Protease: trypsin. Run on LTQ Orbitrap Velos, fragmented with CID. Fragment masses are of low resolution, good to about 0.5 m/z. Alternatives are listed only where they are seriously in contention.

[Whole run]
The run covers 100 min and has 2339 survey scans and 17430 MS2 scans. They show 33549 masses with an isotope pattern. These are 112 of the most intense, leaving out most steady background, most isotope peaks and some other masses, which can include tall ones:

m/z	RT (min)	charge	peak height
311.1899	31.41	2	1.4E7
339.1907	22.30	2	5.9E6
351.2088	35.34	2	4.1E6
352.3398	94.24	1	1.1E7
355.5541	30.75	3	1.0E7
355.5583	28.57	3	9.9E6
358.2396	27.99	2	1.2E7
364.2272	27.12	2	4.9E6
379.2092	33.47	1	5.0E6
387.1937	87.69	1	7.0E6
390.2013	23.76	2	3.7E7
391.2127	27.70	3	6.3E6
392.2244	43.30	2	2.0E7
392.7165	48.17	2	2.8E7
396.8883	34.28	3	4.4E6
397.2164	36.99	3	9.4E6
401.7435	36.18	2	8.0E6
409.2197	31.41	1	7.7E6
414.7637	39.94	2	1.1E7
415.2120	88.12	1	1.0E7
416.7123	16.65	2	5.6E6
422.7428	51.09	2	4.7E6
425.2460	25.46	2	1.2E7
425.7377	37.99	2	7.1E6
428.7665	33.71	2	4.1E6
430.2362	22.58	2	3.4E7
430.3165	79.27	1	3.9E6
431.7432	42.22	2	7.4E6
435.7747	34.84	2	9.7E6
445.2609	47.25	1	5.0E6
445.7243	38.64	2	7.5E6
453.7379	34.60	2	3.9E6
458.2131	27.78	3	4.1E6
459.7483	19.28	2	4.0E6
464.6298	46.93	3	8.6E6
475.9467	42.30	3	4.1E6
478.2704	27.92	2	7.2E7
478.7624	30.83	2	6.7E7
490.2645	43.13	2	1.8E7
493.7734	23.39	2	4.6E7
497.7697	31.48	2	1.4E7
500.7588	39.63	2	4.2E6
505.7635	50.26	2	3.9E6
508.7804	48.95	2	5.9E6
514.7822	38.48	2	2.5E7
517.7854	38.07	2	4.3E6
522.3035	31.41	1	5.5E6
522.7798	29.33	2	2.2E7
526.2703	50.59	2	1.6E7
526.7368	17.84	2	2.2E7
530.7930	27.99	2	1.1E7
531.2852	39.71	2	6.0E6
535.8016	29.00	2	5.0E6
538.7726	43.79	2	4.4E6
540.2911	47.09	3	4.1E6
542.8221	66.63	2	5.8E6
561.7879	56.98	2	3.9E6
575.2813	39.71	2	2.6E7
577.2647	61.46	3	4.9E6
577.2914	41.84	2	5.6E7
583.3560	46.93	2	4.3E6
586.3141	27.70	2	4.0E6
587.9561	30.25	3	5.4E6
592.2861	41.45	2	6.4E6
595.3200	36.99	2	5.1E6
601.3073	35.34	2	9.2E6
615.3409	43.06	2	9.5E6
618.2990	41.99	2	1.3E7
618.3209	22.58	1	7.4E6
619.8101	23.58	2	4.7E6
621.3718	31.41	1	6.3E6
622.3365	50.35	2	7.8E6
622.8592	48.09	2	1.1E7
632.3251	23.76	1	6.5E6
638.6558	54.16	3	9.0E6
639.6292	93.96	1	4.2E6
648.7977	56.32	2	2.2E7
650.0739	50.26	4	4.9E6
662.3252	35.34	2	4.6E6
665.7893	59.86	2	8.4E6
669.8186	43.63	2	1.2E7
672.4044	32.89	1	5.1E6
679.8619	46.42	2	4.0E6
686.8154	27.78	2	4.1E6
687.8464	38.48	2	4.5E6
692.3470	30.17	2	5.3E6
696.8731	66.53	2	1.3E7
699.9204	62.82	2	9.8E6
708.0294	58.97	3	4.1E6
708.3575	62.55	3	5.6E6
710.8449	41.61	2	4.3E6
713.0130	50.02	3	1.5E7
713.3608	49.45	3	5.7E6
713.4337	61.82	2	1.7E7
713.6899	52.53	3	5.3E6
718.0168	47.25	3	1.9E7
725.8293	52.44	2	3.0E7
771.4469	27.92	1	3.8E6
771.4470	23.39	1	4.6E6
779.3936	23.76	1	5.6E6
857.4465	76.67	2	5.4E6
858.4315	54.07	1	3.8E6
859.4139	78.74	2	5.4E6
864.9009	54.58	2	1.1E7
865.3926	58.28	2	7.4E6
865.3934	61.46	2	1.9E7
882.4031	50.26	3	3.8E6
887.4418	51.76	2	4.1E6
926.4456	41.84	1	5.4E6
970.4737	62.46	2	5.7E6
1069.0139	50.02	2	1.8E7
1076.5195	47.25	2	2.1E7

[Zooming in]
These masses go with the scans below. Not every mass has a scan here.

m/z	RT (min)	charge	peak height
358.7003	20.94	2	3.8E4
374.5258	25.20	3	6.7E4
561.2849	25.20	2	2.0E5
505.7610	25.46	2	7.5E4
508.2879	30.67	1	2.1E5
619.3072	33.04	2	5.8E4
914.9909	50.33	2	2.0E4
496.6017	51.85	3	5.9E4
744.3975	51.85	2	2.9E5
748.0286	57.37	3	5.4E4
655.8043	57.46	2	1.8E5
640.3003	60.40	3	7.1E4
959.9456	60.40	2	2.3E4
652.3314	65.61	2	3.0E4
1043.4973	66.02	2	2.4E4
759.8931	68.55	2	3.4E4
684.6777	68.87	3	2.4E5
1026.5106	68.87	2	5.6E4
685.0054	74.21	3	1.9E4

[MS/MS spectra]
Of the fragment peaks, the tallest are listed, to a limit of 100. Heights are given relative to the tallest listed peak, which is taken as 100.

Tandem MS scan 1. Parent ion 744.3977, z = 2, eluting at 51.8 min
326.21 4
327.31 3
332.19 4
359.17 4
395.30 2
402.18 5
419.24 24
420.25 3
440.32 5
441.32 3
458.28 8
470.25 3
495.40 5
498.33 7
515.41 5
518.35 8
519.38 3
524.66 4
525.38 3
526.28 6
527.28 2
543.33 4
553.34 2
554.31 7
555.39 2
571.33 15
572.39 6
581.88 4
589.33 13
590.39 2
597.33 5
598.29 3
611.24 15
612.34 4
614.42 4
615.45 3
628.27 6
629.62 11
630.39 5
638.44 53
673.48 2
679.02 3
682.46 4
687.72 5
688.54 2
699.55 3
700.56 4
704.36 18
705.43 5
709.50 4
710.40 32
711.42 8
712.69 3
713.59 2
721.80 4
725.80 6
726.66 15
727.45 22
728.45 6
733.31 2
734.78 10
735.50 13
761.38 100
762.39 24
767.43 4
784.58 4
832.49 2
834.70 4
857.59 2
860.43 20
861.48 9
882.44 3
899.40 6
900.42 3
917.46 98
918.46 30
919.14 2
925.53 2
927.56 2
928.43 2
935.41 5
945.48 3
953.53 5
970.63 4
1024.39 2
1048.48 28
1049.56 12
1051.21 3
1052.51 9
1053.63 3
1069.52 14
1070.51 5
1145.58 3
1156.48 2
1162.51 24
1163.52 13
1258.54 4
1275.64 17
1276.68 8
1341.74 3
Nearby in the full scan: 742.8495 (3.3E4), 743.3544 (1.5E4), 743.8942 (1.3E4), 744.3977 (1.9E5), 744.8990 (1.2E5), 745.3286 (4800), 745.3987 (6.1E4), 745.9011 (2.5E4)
Ion assignments: [(332.19, "y3"), (419.24, "y4"), (518.35, "y5"), (589.33, "y6"), (704.36, "y7"), (761.38, "y8"), (860.43, "y9"), (917.46, "y10"), (1048.48, "y11"), (1162.51, "y12"), (1275.64, "y13"), (638.44, "y13²⁺"), (326.21, "b3"), (440.32, "b4"), (571.33, "b5"), (628.27, "b6"), (727.45, "b7"), (784.58, "b8"), (970.63, "b10"), (1069.52, "b11"), (1341.74, "b14"), (402.18, "y4-NH3"), (553.34, "b5-H2O"), (554.31, "b5-NH3"), (611.24, "b6-NH3"), (709.50, "b7-H2O"), (710.40, "b7-NH3"), (767.43, "b8-NH3"), (882.44, "b9-NH3"), (953.53, "b10-NH3"), (1052.51, "b11-NH3"), (543.33, "a5"), (735.50, "precursor-H2O²⁺"), (420.25, "y4 M+1"), (519.38, "y5 M+1"), (555.39, "b5-NH3 M+1"), (590.39, "y6 M+1"), (612.34, "b6-NH3 M+1"), (705.43, "y7 M+1"), (711.42, "b7-NH3 M+1"), (728.45, "b7 M+1"), (762.39, "y8 M+1"), (861.48, "y9 M+1"), (918.46, "y10 M+1"), (1049.56, "y11 M+1"), (1053.63, "b11-NH3 M+1"), (1070.51, "b11 M+1"), (1163.52, "y12 M+1"), (1276.68, "y13 M+1")]
Likeliest peptide: IVLNMGVGDAVSNAK
Probability correct: 99%

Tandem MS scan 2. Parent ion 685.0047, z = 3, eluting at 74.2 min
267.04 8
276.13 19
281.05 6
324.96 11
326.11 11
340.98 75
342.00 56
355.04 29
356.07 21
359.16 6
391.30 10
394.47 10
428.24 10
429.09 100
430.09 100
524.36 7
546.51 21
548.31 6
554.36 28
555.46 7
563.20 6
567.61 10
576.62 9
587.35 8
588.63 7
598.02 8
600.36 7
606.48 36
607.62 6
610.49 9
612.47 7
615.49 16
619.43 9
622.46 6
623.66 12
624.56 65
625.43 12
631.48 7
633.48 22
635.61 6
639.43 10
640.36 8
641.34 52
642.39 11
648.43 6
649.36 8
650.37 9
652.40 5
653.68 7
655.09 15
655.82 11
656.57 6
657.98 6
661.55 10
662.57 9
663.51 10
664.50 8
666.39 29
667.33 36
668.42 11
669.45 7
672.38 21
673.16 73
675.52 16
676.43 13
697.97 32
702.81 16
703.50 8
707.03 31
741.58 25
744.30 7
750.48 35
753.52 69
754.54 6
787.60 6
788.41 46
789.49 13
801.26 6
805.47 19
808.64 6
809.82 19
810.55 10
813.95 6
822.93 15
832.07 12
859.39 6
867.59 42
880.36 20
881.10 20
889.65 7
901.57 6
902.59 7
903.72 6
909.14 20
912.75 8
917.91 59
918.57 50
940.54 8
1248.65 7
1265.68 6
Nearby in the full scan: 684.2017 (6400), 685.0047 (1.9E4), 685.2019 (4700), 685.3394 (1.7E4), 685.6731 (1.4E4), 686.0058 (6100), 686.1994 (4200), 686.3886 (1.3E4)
Ion assignments: [(276.13, "y2"), (391.30, "y3"), (554.36, "y4"), (641.34, "y5"), (788.41, "y6"), (901.57, "y7"), (1248.65, "y10"), (702.81, "y11²⁺"), (753.52, "y12²⁺"), (809.82, "y13²⁺"), (867.59, "y14²⁺"), (917.91, "y15²⁺"), (661.55, "y16³⁺"), (548.31, "b5"), (649.36, "b6"), (805.47, "b7"), (902.59, "b8"), (1265.68, "b11"), (633.48, "b11²⁺"), (707.03, "b12²⁺"), (750.48, "b13²⁺"), (832.07, "b14²⁺"), (889.65, "b15²⁺"), (697.97, "b12-H2O²⁺"), (741.58, "b13-H2O²⁺"), (822.93, "b14-H2O²⁺"), (576.62, "y9²⁺ or b10²⁺"), (624.56, "b11-H2O²⁺ or y10²⁺"), (555.46, "y4 M+1"), (642.39, "y5 M+1"), (789.49, "y6 M+1")]
Likeliest peptide: AFTDLTRPYSLFSYN(deam)TR
Probability correct: 99%

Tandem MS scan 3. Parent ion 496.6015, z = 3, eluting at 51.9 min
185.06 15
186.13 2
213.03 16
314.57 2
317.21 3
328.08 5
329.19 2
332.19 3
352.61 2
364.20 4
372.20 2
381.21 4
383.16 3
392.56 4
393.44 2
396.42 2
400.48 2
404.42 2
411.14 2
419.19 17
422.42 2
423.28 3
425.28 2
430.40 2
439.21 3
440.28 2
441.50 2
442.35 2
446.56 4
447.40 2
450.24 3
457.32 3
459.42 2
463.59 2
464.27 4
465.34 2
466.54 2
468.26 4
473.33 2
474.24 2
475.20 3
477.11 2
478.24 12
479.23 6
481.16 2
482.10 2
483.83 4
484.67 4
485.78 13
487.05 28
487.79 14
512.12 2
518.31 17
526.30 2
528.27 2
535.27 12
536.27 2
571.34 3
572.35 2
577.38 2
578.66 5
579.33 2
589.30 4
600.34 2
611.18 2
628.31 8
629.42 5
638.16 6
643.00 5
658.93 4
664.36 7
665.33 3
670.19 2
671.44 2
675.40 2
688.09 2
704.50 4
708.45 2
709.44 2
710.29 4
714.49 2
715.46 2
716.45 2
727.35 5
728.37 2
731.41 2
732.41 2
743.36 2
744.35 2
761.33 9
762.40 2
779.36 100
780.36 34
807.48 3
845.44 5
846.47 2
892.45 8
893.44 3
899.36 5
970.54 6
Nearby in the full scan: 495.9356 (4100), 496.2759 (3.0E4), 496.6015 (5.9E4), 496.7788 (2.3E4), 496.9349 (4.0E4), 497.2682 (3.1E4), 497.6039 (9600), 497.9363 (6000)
The same neutral mass as scan 1, in a different charge state and at about the same time. Shared peaks include scan 1's b6, b7, b10, y3, y4, y5, y6 and y8.
Ion assignments: [(332.19, "y3"), (419.19, "y4"), (518.31, "y5"), (589.30, "y6"), (761.33, "y8"), (381.21, "y8²⁺"), (213.03, "b2"), (571.34, "b5"), (628.31, "b6"), (727.35, "b7"), (970.54, "b10"), (485.78, "b10²⁺"), (535.27, "b11²⁺"), (185.06, "a2"), (728.37, "b7 M+1"), (762.40, "y8 M+1")]
Likeliest peptide: IVLNMGVGDAVSNAK
Probability correct: 99%

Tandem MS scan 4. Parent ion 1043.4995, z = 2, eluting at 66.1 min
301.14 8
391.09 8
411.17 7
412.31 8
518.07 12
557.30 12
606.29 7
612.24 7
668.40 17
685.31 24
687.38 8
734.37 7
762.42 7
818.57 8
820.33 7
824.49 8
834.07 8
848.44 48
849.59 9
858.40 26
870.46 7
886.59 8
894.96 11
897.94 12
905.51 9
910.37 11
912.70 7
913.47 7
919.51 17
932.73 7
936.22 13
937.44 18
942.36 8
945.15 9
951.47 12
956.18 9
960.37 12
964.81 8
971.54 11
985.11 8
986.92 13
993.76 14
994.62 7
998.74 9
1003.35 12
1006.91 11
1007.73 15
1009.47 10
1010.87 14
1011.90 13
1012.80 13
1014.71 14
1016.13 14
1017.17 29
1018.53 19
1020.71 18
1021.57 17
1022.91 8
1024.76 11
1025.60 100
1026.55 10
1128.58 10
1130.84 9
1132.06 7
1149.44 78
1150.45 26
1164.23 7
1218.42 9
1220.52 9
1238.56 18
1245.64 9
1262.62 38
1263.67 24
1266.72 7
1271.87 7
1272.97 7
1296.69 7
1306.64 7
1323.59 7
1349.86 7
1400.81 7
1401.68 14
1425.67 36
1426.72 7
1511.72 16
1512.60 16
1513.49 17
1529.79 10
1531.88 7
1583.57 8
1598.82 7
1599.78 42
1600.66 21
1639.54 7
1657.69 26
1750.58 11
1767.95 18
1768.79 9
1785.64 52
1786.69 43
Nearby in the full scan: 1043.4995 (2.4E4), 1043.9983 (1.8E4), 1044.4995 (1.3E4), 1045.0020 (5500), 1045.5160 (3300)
Ion assignments: [(301.14, "y3"), (557.30, "y5"), (685.31, "y6"), (848.44, "y7"), (1149.44, "y9"), (1262.62, "y10"), (1425.67, "y11"), (1599.78, "y13"), (824.49, "b8"), (937.44, "b9"), (1238.56, "b11"), (1401.68, "b12"), (1529.79, "b13"), (1657.69, "b14"), (1785.64, "b15"), (411.17, "y4-H2O"), (412.31, "y4-NH3"), (668.40, "y6-NH3"), (919.51, "b9-H2O"), (1220.52, "b11-H2O"), (1511.72, "b13-H2O"), (849.59, "y7 M+1"), (1150.45, "y9 M+1"), (1263.67, "y10 M+1"), (1426.72, "y11 M+1"), (1600.66, "y13 M+1"), (1786.69, "b15 M+1")]
Likeliest peptide: ASQSISSYLDWYQQQPGK
Probability correct: 99%

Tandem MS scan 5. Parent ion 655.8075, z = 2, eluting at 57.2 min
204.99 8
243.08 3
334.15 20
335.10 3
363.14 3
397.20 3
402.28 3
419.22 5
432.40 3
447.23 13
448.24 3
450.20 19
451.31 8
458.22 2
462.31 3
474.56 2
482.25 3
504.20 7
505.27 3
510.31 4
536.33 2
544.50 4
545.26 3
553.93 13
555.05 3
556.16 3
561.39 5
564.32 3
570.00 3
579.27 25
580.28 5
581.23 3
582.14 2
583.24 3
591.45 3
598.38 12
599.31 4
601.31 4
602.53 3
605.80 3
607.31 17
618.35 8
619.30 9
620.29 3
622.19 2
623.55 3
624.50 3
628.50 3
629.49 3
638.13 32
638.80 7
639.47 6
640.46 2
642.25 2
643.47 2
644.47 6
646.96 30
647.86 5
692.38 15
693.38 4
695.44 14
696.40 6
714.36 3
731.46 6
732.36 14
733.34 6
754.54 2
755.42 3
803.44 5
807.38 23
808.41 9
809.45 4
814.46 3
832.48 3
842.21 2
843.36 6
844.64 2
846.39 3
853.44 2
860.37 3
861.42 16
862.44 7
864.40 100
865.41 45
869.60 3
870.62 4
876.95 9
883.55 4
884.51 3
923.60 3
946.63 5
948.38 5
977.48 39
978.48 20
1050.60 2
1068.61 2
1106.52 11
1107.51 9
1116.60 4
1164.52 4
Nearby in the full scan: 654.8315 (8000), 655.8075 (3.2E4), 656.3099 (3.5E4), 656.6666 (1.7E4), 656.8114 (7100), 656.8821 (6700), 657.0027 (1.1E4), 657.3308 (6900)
Ion assignments: [(363.14, "y3"), (607.31, "y5"), (807.38, "y7"), (864.40, "y8"), (977.48, "y9"), (1106.52, "y10"), (553.93, "y10²⁺"), (334.15, "b3"), (447.23, "b4"), (504.20, "b5"), (948.38, "b9"), (1164.52, "b11"), (846.39, "y8-H2O"), (419.22, "a4"), (646.96, "precursor-H2O²⁺"), (448.24, "b4 M+1"), (505.27, "b5 M+1"), (808.41, "y7 M+1"), (865.41, "y8 M+1"), (978.48, "y9 M+1"), (1107.51, "y10 M+1")]
Likeliest peptide: GFELGSIEN(deam)TDK
Probability correct: 98%

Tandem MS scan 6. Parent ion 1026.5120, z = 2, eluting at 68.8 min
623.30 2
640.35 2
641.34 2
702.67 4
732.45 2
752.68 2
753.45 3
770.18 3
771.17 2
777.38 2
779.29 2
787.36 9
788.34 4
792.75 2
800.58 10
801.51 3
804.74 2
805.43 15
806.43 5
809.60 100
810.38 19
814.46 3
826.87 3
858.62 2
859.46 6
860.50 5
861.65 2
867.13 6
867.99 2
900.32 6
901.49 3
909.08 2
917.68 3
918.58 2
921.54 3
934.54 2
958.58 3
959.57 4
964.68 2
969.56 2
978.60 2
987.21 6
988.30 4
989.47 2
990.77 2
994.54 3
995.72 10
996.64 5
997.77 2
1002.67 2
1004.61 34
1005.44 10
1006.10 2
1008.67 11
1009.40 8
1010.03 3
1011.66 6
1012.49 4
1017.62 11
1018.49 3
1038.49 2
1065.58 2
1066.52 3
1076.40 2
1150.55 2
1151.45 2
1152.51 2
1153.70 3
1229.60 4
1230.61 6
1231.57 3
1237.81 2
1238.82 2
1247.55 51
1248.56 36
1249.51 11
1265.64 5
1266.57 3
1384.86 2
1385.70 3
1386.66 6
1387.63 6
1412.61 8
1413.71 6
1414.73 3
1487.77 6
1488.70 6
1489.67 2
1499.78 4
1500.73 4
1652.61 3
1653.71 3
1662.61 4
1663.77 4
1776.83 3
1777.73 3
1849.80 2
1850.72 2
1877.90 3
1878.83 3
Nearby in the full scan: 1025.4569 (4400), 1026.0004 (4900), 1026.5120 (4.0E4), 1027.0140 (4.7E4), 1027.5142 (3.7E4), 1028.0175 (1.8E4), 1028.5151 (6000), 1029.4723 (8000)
Compared with scan 2, this peptide measures about 0.98 Da lighter. Shared peaks include scan 2's b7, b11 and y13²⁺.
Ion assignments: [(640.35, "y5"), (900.32, "y7"), (1150.55, "y9"), (1247.55, "y10"), (809.60, "y13²⁺"), (805.43, "b7"), (1065.58, "b9"), (1152.51, "b10"), (1265.64, "b11"), (1412.61, "b12"), (1499.78, "b13"), (1662.61, "b14"), (1776.83, "b15"), (1877.90, "b16"), (623.30, "y5-NH3"), (770.18, "y6-NH3"), (1229.60, "y10-H2O"), (1385.70, "y11-H2O"), (1386.66, "y11-NH3"), (800.58, "y13-H2O²⁺"), (787.36, "y6 or b7-H2O"), (1017.62, "precursor-H2O²⁺"), (806.43, "b7 M+1"), (901.49, "y7 M+1"), (1151.45, "y9 M+1"), (1248.56, "y10 M+1"), (1266.57, "b11 M+1"), (1387.63, "y11-NH3 M+1"), (1413.71, "b12 M+1"), (1500.73, "b13 M+1"), (1663.77, "b14 M+1"), (1777.73, "b15 M+1"), (1878.83, "b16 M+1")]
Likeliest peptide: AFTDLTRPYSLFSYNTR
Probability correct: 99%

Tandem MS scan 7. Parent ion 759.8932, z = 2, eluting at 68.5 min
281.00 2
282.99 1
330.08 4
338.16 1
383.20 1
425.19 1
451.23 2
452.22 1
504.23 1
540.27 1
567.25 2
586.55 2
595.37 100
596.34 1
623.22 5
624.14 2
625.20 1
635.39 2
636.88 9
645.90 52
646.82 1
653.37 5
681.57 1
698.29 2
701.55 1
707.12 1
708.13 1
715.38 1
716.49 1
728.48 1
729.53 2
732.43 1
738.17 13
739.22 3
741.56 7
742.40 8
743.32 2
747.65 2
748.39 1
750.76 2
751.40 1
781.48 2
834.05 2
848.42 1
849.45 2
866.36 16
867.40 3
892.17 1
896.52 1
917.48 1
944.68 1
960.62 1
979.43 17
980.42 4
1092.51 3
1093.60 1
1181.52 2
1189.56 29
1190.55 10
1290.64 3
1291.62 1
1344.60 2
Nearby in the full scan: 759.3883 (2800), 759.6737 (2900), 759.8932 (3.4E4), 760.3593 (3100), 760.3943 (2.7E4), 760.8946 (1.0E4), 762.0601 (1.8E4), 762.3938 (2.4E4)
Ion assignments: [(451.23, "y3"), (623.22, "y5"), (738.17, "y6"), (866.36, "y7"), (979.43, "y8"), (1092.51, "y9"), (1189.56, "y10"), (595.37, "y10²⁺"), (1290.64, "y11"), (645.90, "y11²⁺"), (330.08, "b3"), (653.37, "b6"), (1344.60, "b12"), (849.45, "y7-NH3"), (636.88, "y11-H2O²⁺"), (635.39, "b6-H2O"), (750.76, "precursor-H2O²⁺"), (624.14, "y5 M+1"), (739.22, "y6 M+1"), (867.40, "y7 M+1"), (980.42, "y8 M+1"), (1093.60, "y9 M+1"), (1190.55, "y10 M+1"), (1291.62, "y11 M+1")]
Likeliest peptide: DITPILQDGDLYR
Probability correct: 99%

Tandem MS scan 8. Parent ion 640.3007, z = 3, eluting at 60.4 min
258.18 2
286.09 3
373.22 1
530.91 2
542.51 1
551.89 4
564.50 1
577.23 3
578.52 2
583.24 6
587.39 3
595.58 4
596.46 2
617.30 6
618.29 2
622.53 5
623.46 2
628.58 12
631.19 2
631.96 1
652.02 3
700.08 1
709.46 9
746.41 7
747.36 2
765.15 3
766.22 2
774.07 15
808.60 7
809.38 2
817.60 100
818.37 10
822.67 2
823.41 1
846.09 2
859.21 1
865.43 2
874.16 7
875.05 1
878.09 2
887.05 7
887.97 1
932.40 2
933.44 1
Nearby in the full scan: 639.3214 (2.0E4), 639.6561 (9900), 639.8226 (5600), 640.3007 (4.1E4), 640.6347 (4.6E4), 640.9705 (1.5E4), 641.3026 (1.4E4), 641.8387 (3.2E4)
Ion assignments: [(746.41, "y6"), (530.91, "y9²⁺"), (595.58, "y10²⁺"), (709.46, "y12²⁺"), (774.07, "y13²⁺"), (874.16, "y15²⁺"), (286.09, "b3"), (551.89, "b10²⁺"), (587.39, "b11²⁺"), (887.05, "b16²⁺"), (808.60, "y14-H2O²⁺"), (817.60, "y14²⁺ or y7"), (747.36, "y6 M+1")]
Likeliest peptide: DGLSEDLEKDAENDLQK
Probability correct: 99%

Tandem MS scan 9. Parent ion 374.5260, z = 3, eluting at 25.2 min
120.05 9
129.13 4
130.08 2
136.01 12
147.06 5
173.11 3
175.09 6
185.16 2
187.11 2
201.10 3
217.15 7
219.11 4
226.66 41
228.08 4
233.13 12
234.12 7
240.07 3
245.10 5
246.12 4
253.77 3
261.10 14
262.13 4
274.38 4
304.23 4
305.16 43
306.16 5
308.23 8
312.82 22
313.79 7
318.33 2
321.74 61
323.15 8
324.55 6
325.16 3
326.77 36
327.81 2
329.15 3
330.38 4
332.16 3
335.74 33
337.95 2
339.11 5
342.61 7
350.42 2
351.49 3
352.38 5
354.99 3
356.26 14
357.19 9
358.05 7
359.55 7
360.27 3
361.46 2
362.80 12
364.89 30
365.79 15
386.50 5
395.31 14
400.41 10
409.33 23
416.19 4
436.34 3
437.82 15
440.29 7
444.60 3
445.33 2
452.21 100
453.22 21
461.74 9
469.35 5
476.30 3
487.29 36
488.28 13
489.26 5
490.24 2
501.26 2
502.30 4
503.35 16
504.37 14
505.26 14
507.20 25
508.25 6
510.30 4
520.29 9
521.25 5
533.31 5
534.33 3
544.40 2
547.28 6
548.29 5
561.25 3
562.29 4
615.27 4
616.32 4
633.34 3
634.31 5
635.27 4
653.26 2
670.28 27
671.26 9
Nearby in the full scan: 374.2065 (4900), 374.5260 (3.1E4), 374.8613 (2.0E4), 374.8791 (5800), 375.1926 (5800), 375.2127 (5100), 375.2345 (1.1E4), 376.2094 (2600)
Ion assignments: [(147.06, "y1"), (305.16, "y3"), (452.21, "y4"), (226.66, "y4²⁺"), (615.27, "y5"), (507.20, "b4"), (670.28, "b5"), (335.74, "b5²⁺"), (409.33, "b6²⁺"), (326.77, "b5-H2O²⁺"), (400.41, "b6-H2O²⁺"), (120.05, "Imm-F"), (136.01, "Imm-Y"), (453.22, "y4 M+1"), (508.25, "b4 M+1"), (671.26, "b5 M+1")]
Likeliest peptide: NKYTYFASK
Probability correct: 99%

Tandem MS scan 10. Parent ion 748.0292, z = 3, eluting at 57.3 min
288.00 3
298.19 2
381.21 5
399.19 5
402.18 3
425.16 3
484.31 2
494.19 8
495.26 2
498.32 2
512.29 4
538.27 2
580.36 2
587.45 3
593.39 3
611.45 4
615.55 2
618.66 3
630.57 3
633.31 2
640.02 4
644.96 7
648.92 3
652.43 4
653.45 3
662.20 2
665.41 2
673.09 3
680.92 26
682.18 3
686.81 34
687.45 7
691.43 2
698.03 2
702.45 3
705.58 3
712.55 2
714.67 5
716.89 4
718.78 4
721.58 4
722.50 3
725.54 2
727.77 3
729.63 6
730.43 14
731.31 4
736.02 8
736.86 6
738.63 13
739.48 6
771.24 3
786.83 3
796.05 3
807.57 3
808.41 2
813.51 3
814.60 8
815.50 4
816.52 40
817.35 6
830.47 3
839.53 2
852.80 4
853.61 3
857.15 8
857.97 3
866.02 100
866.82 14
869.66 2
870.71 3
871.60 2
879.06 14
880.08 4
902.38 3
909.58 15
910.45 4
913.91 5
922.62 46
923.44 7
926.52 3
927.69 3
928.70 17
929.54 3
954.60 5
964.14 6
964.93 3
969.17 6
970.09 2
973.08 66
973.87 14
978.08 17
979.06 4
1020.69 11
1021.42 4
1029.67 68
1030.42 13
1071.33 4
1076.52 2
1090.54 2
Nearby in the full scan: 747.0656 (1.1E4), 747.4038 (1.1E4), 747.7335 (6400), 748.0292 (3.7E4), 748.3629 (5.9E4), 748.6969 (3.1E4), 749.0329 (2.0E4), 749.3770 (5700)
Ion assignments: [(425.16, "y4"), (538.27, "y5"), (902.38, "y8"), (816.52, "y14²⁺"), (866.02, "y15²⁺"), (922.62, "y16²⁺"), (973.08, "y17²⁺"), (1029.67, "y18²⁺"), (686.81, "y18³⁺"), (298.19, "b3"), (399.19, "b4"), (512.29, "b5"), (611.45, "b6"), (725.54, "b7"), (839.53, "b8"), (954.60, "b9"), (909.58, "b16²⁺"), (978.08, "b17²⁺"), (857.15, "y15-H2O²⁺"), (1020.69, "y18-H2O²⁺"), (680.92, "y18-H2O³⁺"), (494.19, "b5-H2O"), (495.26, "b5-H2O M+1")]
Likeliest peptide: AILTLVNNDDRDSYNLHPGD
Probability correct: 99%

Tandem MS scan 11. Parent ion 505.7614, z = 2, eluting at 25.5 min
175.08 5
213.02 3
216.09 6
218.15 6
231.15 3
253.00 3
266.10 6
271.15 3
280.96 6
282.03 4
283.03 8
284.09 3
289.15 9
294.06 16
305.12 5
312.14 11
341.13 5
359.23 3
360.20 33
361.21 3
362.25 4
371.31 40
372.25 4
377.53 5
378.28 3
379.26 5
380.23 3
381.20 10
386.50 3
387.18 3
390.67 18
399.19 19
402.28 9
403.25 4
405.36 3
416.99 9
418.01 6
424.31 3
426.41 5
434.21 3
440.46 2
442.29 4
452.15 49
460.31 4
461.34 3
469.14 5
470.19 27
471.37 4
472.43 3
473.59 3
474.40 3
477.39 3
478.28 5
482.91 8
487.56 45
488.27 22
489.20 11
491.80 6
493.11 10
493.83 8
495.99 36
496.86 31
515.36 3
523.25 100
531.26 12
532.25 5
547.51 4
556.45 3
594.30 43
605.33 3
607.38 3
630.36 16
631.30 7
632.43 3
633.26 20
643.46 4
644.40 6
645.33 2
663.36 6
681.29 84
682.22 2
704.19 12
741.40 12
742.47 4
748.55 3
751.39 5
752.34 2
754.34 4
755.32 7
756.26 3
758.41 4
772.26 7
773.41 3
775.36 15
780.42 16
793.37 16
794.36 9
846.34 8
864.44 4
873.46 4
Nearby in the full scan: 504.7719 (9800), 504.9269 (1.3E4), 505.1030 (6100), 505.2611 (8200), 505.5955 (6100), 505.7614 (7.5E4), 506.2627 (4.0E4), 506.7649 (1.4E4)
Ion assignments: [(218.15, "y2"), (289.15, "y3"), (360.20, "y4"), (523.25, "y5"), (594.30, "y6"), (681.29, "y7"), (780.42, "y8"), (390.67, "y8²⁺"), (231.15, "b2"), (488.27, "b5"), (793.37, "b8"), (271.15, "y3-H2O"), (663.36, "y7-H2O"), (213.02, "b2-H2O"), (312.14, "b3-H2O"), (399.19, "b4-H2O"), (470.19, "b5-H2O"), (633.26, "b6-H2O"), (775.36, "b8-H2O"), (846.34, "b9-H2O"), (361.21, "y4 M+1"), (471.37, "b5-H2O M+1"), (682.22, "y7 M+1"), (794.36, "b8 M+1")]
Likeliest peptide: ETVSAYAAAK
Probability correct: 99%

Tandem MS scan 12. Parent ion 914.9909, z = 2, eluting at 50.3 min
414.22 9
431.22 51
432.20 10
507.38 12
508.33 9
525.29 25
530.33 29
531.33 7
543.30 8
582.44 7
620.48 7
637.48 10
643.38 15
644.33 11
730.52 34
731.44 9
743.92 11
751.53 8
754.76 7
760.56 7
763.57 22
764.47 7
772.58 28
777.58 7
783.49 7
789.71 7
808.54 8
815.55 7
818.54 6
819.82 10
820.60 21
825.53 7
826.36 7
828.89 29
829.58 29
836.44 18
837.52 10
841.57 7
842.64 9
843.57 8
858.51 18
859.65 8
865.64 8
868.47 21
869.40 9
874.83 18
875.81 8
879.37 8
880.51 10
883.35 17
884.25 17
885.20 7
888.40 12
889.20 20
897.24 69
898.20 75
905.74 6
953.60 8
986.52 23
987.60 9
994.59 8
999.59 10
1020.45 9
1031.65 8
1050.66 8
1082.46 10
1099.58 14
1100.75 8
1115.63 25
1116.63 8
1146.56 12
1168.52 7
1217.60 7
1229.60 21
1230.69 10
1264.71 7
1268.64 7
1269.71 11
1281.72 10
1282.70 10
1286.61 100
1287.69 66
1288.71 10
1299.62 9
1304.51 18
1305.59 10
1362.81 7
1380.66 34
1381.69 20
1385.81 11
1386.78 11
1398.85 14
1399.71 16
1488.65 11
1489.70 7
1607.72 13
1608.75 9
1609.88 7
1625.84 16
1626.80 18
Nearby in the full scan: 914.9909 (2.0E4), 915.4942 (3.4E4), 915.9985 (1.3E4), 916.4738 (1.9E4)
Ion assignments: [(431.22, "y4"), (530.33, "y5"), (643.38, "y6"), (730.52, "y7"), (858.51, "y8"), (986.52, "y9"), (1115.63, "y10"), (1229.60, "y11"), (1286.61, "y12"), (1385.81, "y13"), (743.92, "y14²⁺"), (772.58, "y15²⁺"), (828.89, "y16²⁺"), (879.37, "y17²⁺"), (543.30, "b6"), (1099.58, "b11"), (1299.62, "b13"), (1398.85, "b14"), (1625.84, "b16"), (414.22, "y4-NH3"), (841.57, "y8-NH3"), (1268.64, "y12-H2O"), (525.29, "b6-H2O"), (582.44, "b7-H2O"), (825.53, "b9-H2O"), (953.60, "b10-H2O"), (1082.46, "b11-NH3"), (1168.52, "b12-H2O"), (1281.72, "b13-H2O"), (1282.70, "b13-NH3"), (1380.66, "b14-H2O"), (432.20, "y4 M+1"), (531.33, "y5 M+1"), (731.44, "y7 M+1"), (859.65, "y8 M+1"), (987.60, "y9 M+1"), (1100.75, "b11 M+1"), (1116.63, "y10 M+1"), (1230.69, "y11 M+1"), (1287.69, "y12 M+1"), (1386.78, "y13 M+1"), (1626.80, "b16 M+1")]
Likeliest peptide: ATIGTVGNEQQSLVNLGK
Probability correct: 99%

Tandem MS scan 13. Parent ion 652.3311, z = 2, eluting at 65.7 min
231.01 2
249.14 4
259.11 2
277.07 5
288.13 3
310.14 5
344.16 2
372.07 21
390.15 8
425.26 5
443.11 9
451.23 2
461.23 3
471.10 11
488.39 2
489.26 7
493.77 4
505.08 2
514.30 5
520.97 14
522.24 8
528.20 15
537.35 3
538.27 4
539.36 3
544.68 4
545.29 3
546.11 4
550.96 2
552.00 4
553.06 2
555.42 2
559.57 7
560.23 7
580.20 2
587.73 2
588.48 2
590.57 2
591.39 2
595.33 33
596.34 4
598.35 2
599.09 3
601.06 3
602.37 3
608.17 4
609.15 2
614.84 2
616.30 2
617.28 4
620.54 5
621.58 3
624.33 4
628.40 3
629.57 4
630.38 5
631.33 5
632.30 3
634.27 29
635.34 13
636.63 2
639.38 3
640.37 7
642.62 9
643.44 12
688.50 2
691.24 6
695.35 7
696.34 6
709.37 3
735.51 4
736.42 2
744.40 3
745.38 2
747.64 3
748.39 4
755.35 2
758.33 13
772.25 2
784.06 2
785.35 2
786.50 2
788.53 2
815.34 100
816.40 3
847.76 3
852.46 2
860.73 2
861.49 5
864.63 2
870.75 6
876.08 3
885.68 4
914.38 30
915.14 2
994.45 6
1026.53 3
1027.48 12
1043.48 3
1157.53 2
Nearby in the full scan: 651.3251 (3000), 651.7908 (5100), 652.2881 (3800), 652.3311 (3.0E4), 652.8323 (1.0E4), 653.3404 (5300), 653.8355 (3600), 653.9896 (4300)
Ion assignments: [(310.14, "y2"), (425.26, "y3"), (538.27, "y4"), (595.33, "y5"), (758.33, "y6"), (815.34, "y7"), (914.38, "y8"), (1027.48, "y9"), (277.07, "b2"), (390.15, "b3"), (489.26, "b4"), (709.37, "b6"), (994.45, "b9"), (259.11, "b2-H2O"), (372.07, "b3-H2O"), (471.10, "b4-H2O"), (528.20, "b5-H2O"), (748.39, "b7-H2O"), (861.49, "b8-H2O"), (249.14, "a2"), (461.23, "a4"), (643.44, "precursor-H2O²⁺"), (596.34, "y5 M+1"), (816.40, "y7 M+1")]
Likeliest peptide: EFLVGYGLDYK
Probability correct: 99%

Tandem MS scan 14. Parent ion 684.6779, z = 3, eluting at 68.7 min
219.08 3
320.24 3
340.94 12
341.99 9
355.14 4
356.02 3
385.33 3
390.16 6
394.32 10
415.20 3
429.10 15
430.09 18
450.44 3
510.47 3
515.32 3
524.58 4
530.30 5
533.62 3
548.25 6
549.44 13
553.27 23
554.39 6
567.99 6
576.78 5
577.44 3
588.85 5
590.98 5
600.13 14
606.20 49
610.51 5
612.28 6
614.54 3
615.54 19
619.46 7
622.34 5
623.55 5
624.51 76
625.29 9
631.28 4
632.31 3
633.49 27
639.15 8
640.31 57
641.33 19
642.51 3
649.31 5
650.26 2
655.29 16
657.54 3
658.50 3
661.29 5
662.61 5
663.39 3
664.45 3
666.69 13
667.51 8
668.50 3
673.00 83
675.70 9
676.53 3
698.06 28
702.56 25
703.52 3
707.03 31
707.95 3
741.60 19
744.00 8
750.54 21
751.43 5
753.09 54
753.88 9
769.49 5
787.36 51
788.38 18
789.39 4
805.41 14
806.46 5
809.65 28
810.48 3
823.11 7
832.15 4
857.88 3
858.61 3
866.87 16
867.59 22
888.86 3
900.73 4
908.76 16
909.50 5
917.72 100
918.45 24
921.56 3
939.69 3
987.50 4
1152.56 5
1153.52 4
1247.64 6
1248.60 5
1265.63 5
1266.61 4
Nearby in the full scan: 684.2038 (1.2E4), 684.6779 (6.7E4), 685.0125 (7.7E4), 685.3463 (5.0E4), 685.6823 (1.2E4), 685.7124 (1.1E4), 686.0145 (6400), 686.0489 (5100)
Same neutral mass as scan 6, at another charge and at about the same time. Recurring here: scan 6's b7, b10, b11, y5 and y13²⁺.
Ion assignments: [(390.16, "y3"), (553.27, "y4"), (640.31, "y5"), (787.36, "y6"), (987.50, "y8"), (624.51, "y10²⁺"), (702.56, "y11²⁺"), (753.09, "y12²⁺"), (809.65, "y13²⁺"), (866.87, "y14²⁺"), (917.72, "y15²⁺"), (219.08, "b2"), (320.24, "b3"), (548.25, "b5"), (649.31, "b6"), (805.41, "b7"), (1152.56, "b10"), (576.78, "b10²⁺"), (1265.63, "b11"), (633.49, "b11²⁺"), (707.03, "b12²⁺"), (750.54, "b13²⁺"), (622.34, "y5-H2O"), (615.54, "y10-H2O²⁺"), (606.20, "y15-H2O³⁺"), (530.30, "b5-H2O"), (631.28, "b6-H2O"), (698.06, "b12-H2O²⁺"), (741.60, "b13-H2O²⁺"), (394.32, "y6²⁺ or b7-H2O²⁺"), (554.39, "y4 M+1"), (641.33, "y5 M+1"), (650.26, "b6 M+1"), (788.38, "y6 M+1"), (806.46, "b7 M+1"), (1153.52, "b10 M+1"), (1266.61, "b11 M+1")]
Likeliest peptide: AFTDLTRPYSLFSYNTR
Probability correct: 99%

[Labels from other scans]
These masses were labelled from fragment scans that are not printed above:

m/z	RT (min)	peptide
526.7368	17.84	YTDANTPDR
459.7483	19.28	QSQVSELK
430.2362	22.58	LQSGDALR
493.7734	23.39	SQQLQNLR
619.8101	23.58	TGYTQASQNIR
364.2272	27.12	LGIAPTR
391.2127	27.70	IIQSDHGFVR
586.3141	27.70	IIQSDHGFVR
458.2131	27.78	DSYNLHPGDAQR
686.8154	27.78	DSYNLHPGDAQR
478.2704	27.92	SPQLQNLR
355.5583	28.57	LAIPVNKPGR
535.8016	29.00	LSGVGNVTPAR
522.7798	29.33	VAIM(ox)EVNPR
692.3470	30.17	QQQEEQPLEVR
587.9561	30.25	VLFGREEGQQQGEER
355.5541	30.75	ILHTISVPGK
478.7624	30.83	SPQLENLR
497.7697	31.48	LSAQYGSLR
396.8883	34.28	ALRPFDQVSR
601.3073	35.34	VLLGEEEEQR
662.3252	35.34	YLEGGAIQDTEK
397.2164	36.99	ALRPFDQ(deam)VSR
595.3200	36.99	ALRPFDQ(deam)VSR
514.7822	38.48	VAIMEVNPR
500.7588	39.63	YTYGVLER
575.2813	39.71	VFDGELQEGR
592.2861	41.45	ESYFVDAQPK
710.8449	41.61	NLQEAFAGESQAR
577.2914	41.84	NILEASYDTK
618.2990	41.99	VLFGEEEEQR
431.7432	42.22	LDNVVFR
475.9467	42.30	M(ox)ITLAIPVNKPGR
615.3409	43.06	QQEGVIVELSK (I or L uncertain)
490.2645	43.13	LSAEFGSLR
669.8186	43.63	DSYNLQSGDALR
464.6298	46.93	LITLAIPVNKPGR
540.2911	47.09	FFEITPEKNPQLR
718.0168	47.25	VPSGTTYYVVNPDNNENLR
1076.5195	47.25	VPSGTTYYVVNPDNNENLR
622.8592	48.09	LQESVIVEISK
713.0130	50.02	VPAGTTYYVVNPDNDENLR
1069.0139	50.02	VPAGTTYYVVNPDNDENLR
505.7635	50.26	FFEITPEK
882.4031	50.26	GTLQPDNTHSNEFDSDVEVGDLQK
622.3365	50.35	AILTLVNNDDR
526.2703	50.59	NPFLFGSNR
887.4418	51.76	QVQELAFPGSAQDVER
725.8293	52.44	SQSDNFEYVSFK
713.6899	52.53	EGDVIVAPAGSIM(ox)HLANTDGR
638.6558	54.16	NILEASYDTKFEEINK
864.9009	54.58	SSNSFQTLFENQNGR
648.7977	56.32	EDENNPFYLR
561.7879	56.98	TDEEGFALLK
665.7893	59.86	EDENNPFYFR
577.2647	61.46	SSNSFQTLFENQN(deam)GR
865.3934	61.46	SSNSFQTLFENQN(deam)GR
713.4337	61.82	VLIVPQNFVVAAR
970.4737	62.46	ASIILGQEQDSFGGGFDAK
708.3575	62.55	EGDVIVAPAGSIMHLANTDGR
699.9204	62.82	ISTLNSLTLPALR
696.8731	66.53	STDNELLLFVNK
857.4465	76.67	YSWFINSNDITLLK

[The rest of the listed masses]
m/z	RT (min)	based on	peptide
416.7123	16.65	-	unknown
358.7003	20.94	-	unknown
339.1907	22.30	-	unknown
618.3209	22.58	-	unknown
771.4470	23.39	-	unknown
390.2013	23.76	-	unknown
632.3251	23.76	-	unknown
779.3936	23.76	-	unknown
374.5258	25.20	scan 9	NKYTYFASK
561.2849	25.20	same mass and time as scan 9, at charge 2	NKYTYFASK
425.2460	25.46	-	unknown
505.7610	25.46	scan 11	ETVSAYAAAK
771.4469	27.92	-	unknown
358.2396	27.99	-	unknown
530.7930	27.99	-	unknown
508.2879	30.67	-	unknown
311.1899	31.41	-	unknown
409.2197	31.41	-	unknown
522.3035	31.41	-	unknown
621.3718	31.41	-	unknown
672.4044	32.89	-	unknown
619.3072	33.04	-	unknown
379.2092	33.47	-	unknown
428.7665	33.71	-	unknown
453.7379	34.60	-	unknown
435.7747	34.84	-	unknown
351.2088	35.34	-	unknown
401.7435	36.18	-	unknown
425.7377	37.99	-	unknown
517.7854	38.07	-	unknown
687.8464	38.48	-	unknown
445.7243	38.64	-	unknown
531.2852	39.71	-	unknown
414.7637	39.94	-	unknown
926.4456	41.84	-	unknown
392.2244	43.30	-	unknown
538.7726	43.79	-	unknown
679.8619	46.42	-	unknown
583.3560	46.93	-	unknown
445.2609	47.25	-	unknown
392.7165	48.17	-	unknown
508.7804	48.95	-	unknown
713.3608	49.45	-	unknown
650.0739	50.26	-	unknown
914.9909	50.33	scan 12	ATIGTVGNEQQSLVNLGK
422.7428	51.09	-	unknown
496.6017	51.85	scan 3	IVLNMGVGDAVSNAK
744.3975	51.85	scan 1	IVLNMGVGDAVSNAK
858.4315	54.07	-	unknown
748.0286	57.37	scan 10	AILTLVNNDDRDSYNLHPGD
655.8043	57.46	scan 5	GFELGSIEN(deam)TDK
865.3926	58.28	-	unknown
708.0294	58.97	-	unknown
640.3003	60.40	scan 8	DGLSEDLEKDAENDLQK
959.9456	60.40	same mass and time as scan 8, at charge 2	DGLSEDLEKDAENDLQK
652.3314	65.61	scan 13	EFLVGYGLDYK
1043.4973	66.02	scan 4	ASQSISSYLDWYQQQPGK
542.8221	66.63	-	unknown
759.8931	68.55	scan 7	DITPILQDGDLYR
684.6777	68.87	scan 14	AFTDLTRPYSLFSYNTR
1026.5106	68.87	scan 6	AFTDLTRPYSLFSYNTR
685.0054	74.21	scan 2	AFTDLTRPYSLFSYN(deam)TR
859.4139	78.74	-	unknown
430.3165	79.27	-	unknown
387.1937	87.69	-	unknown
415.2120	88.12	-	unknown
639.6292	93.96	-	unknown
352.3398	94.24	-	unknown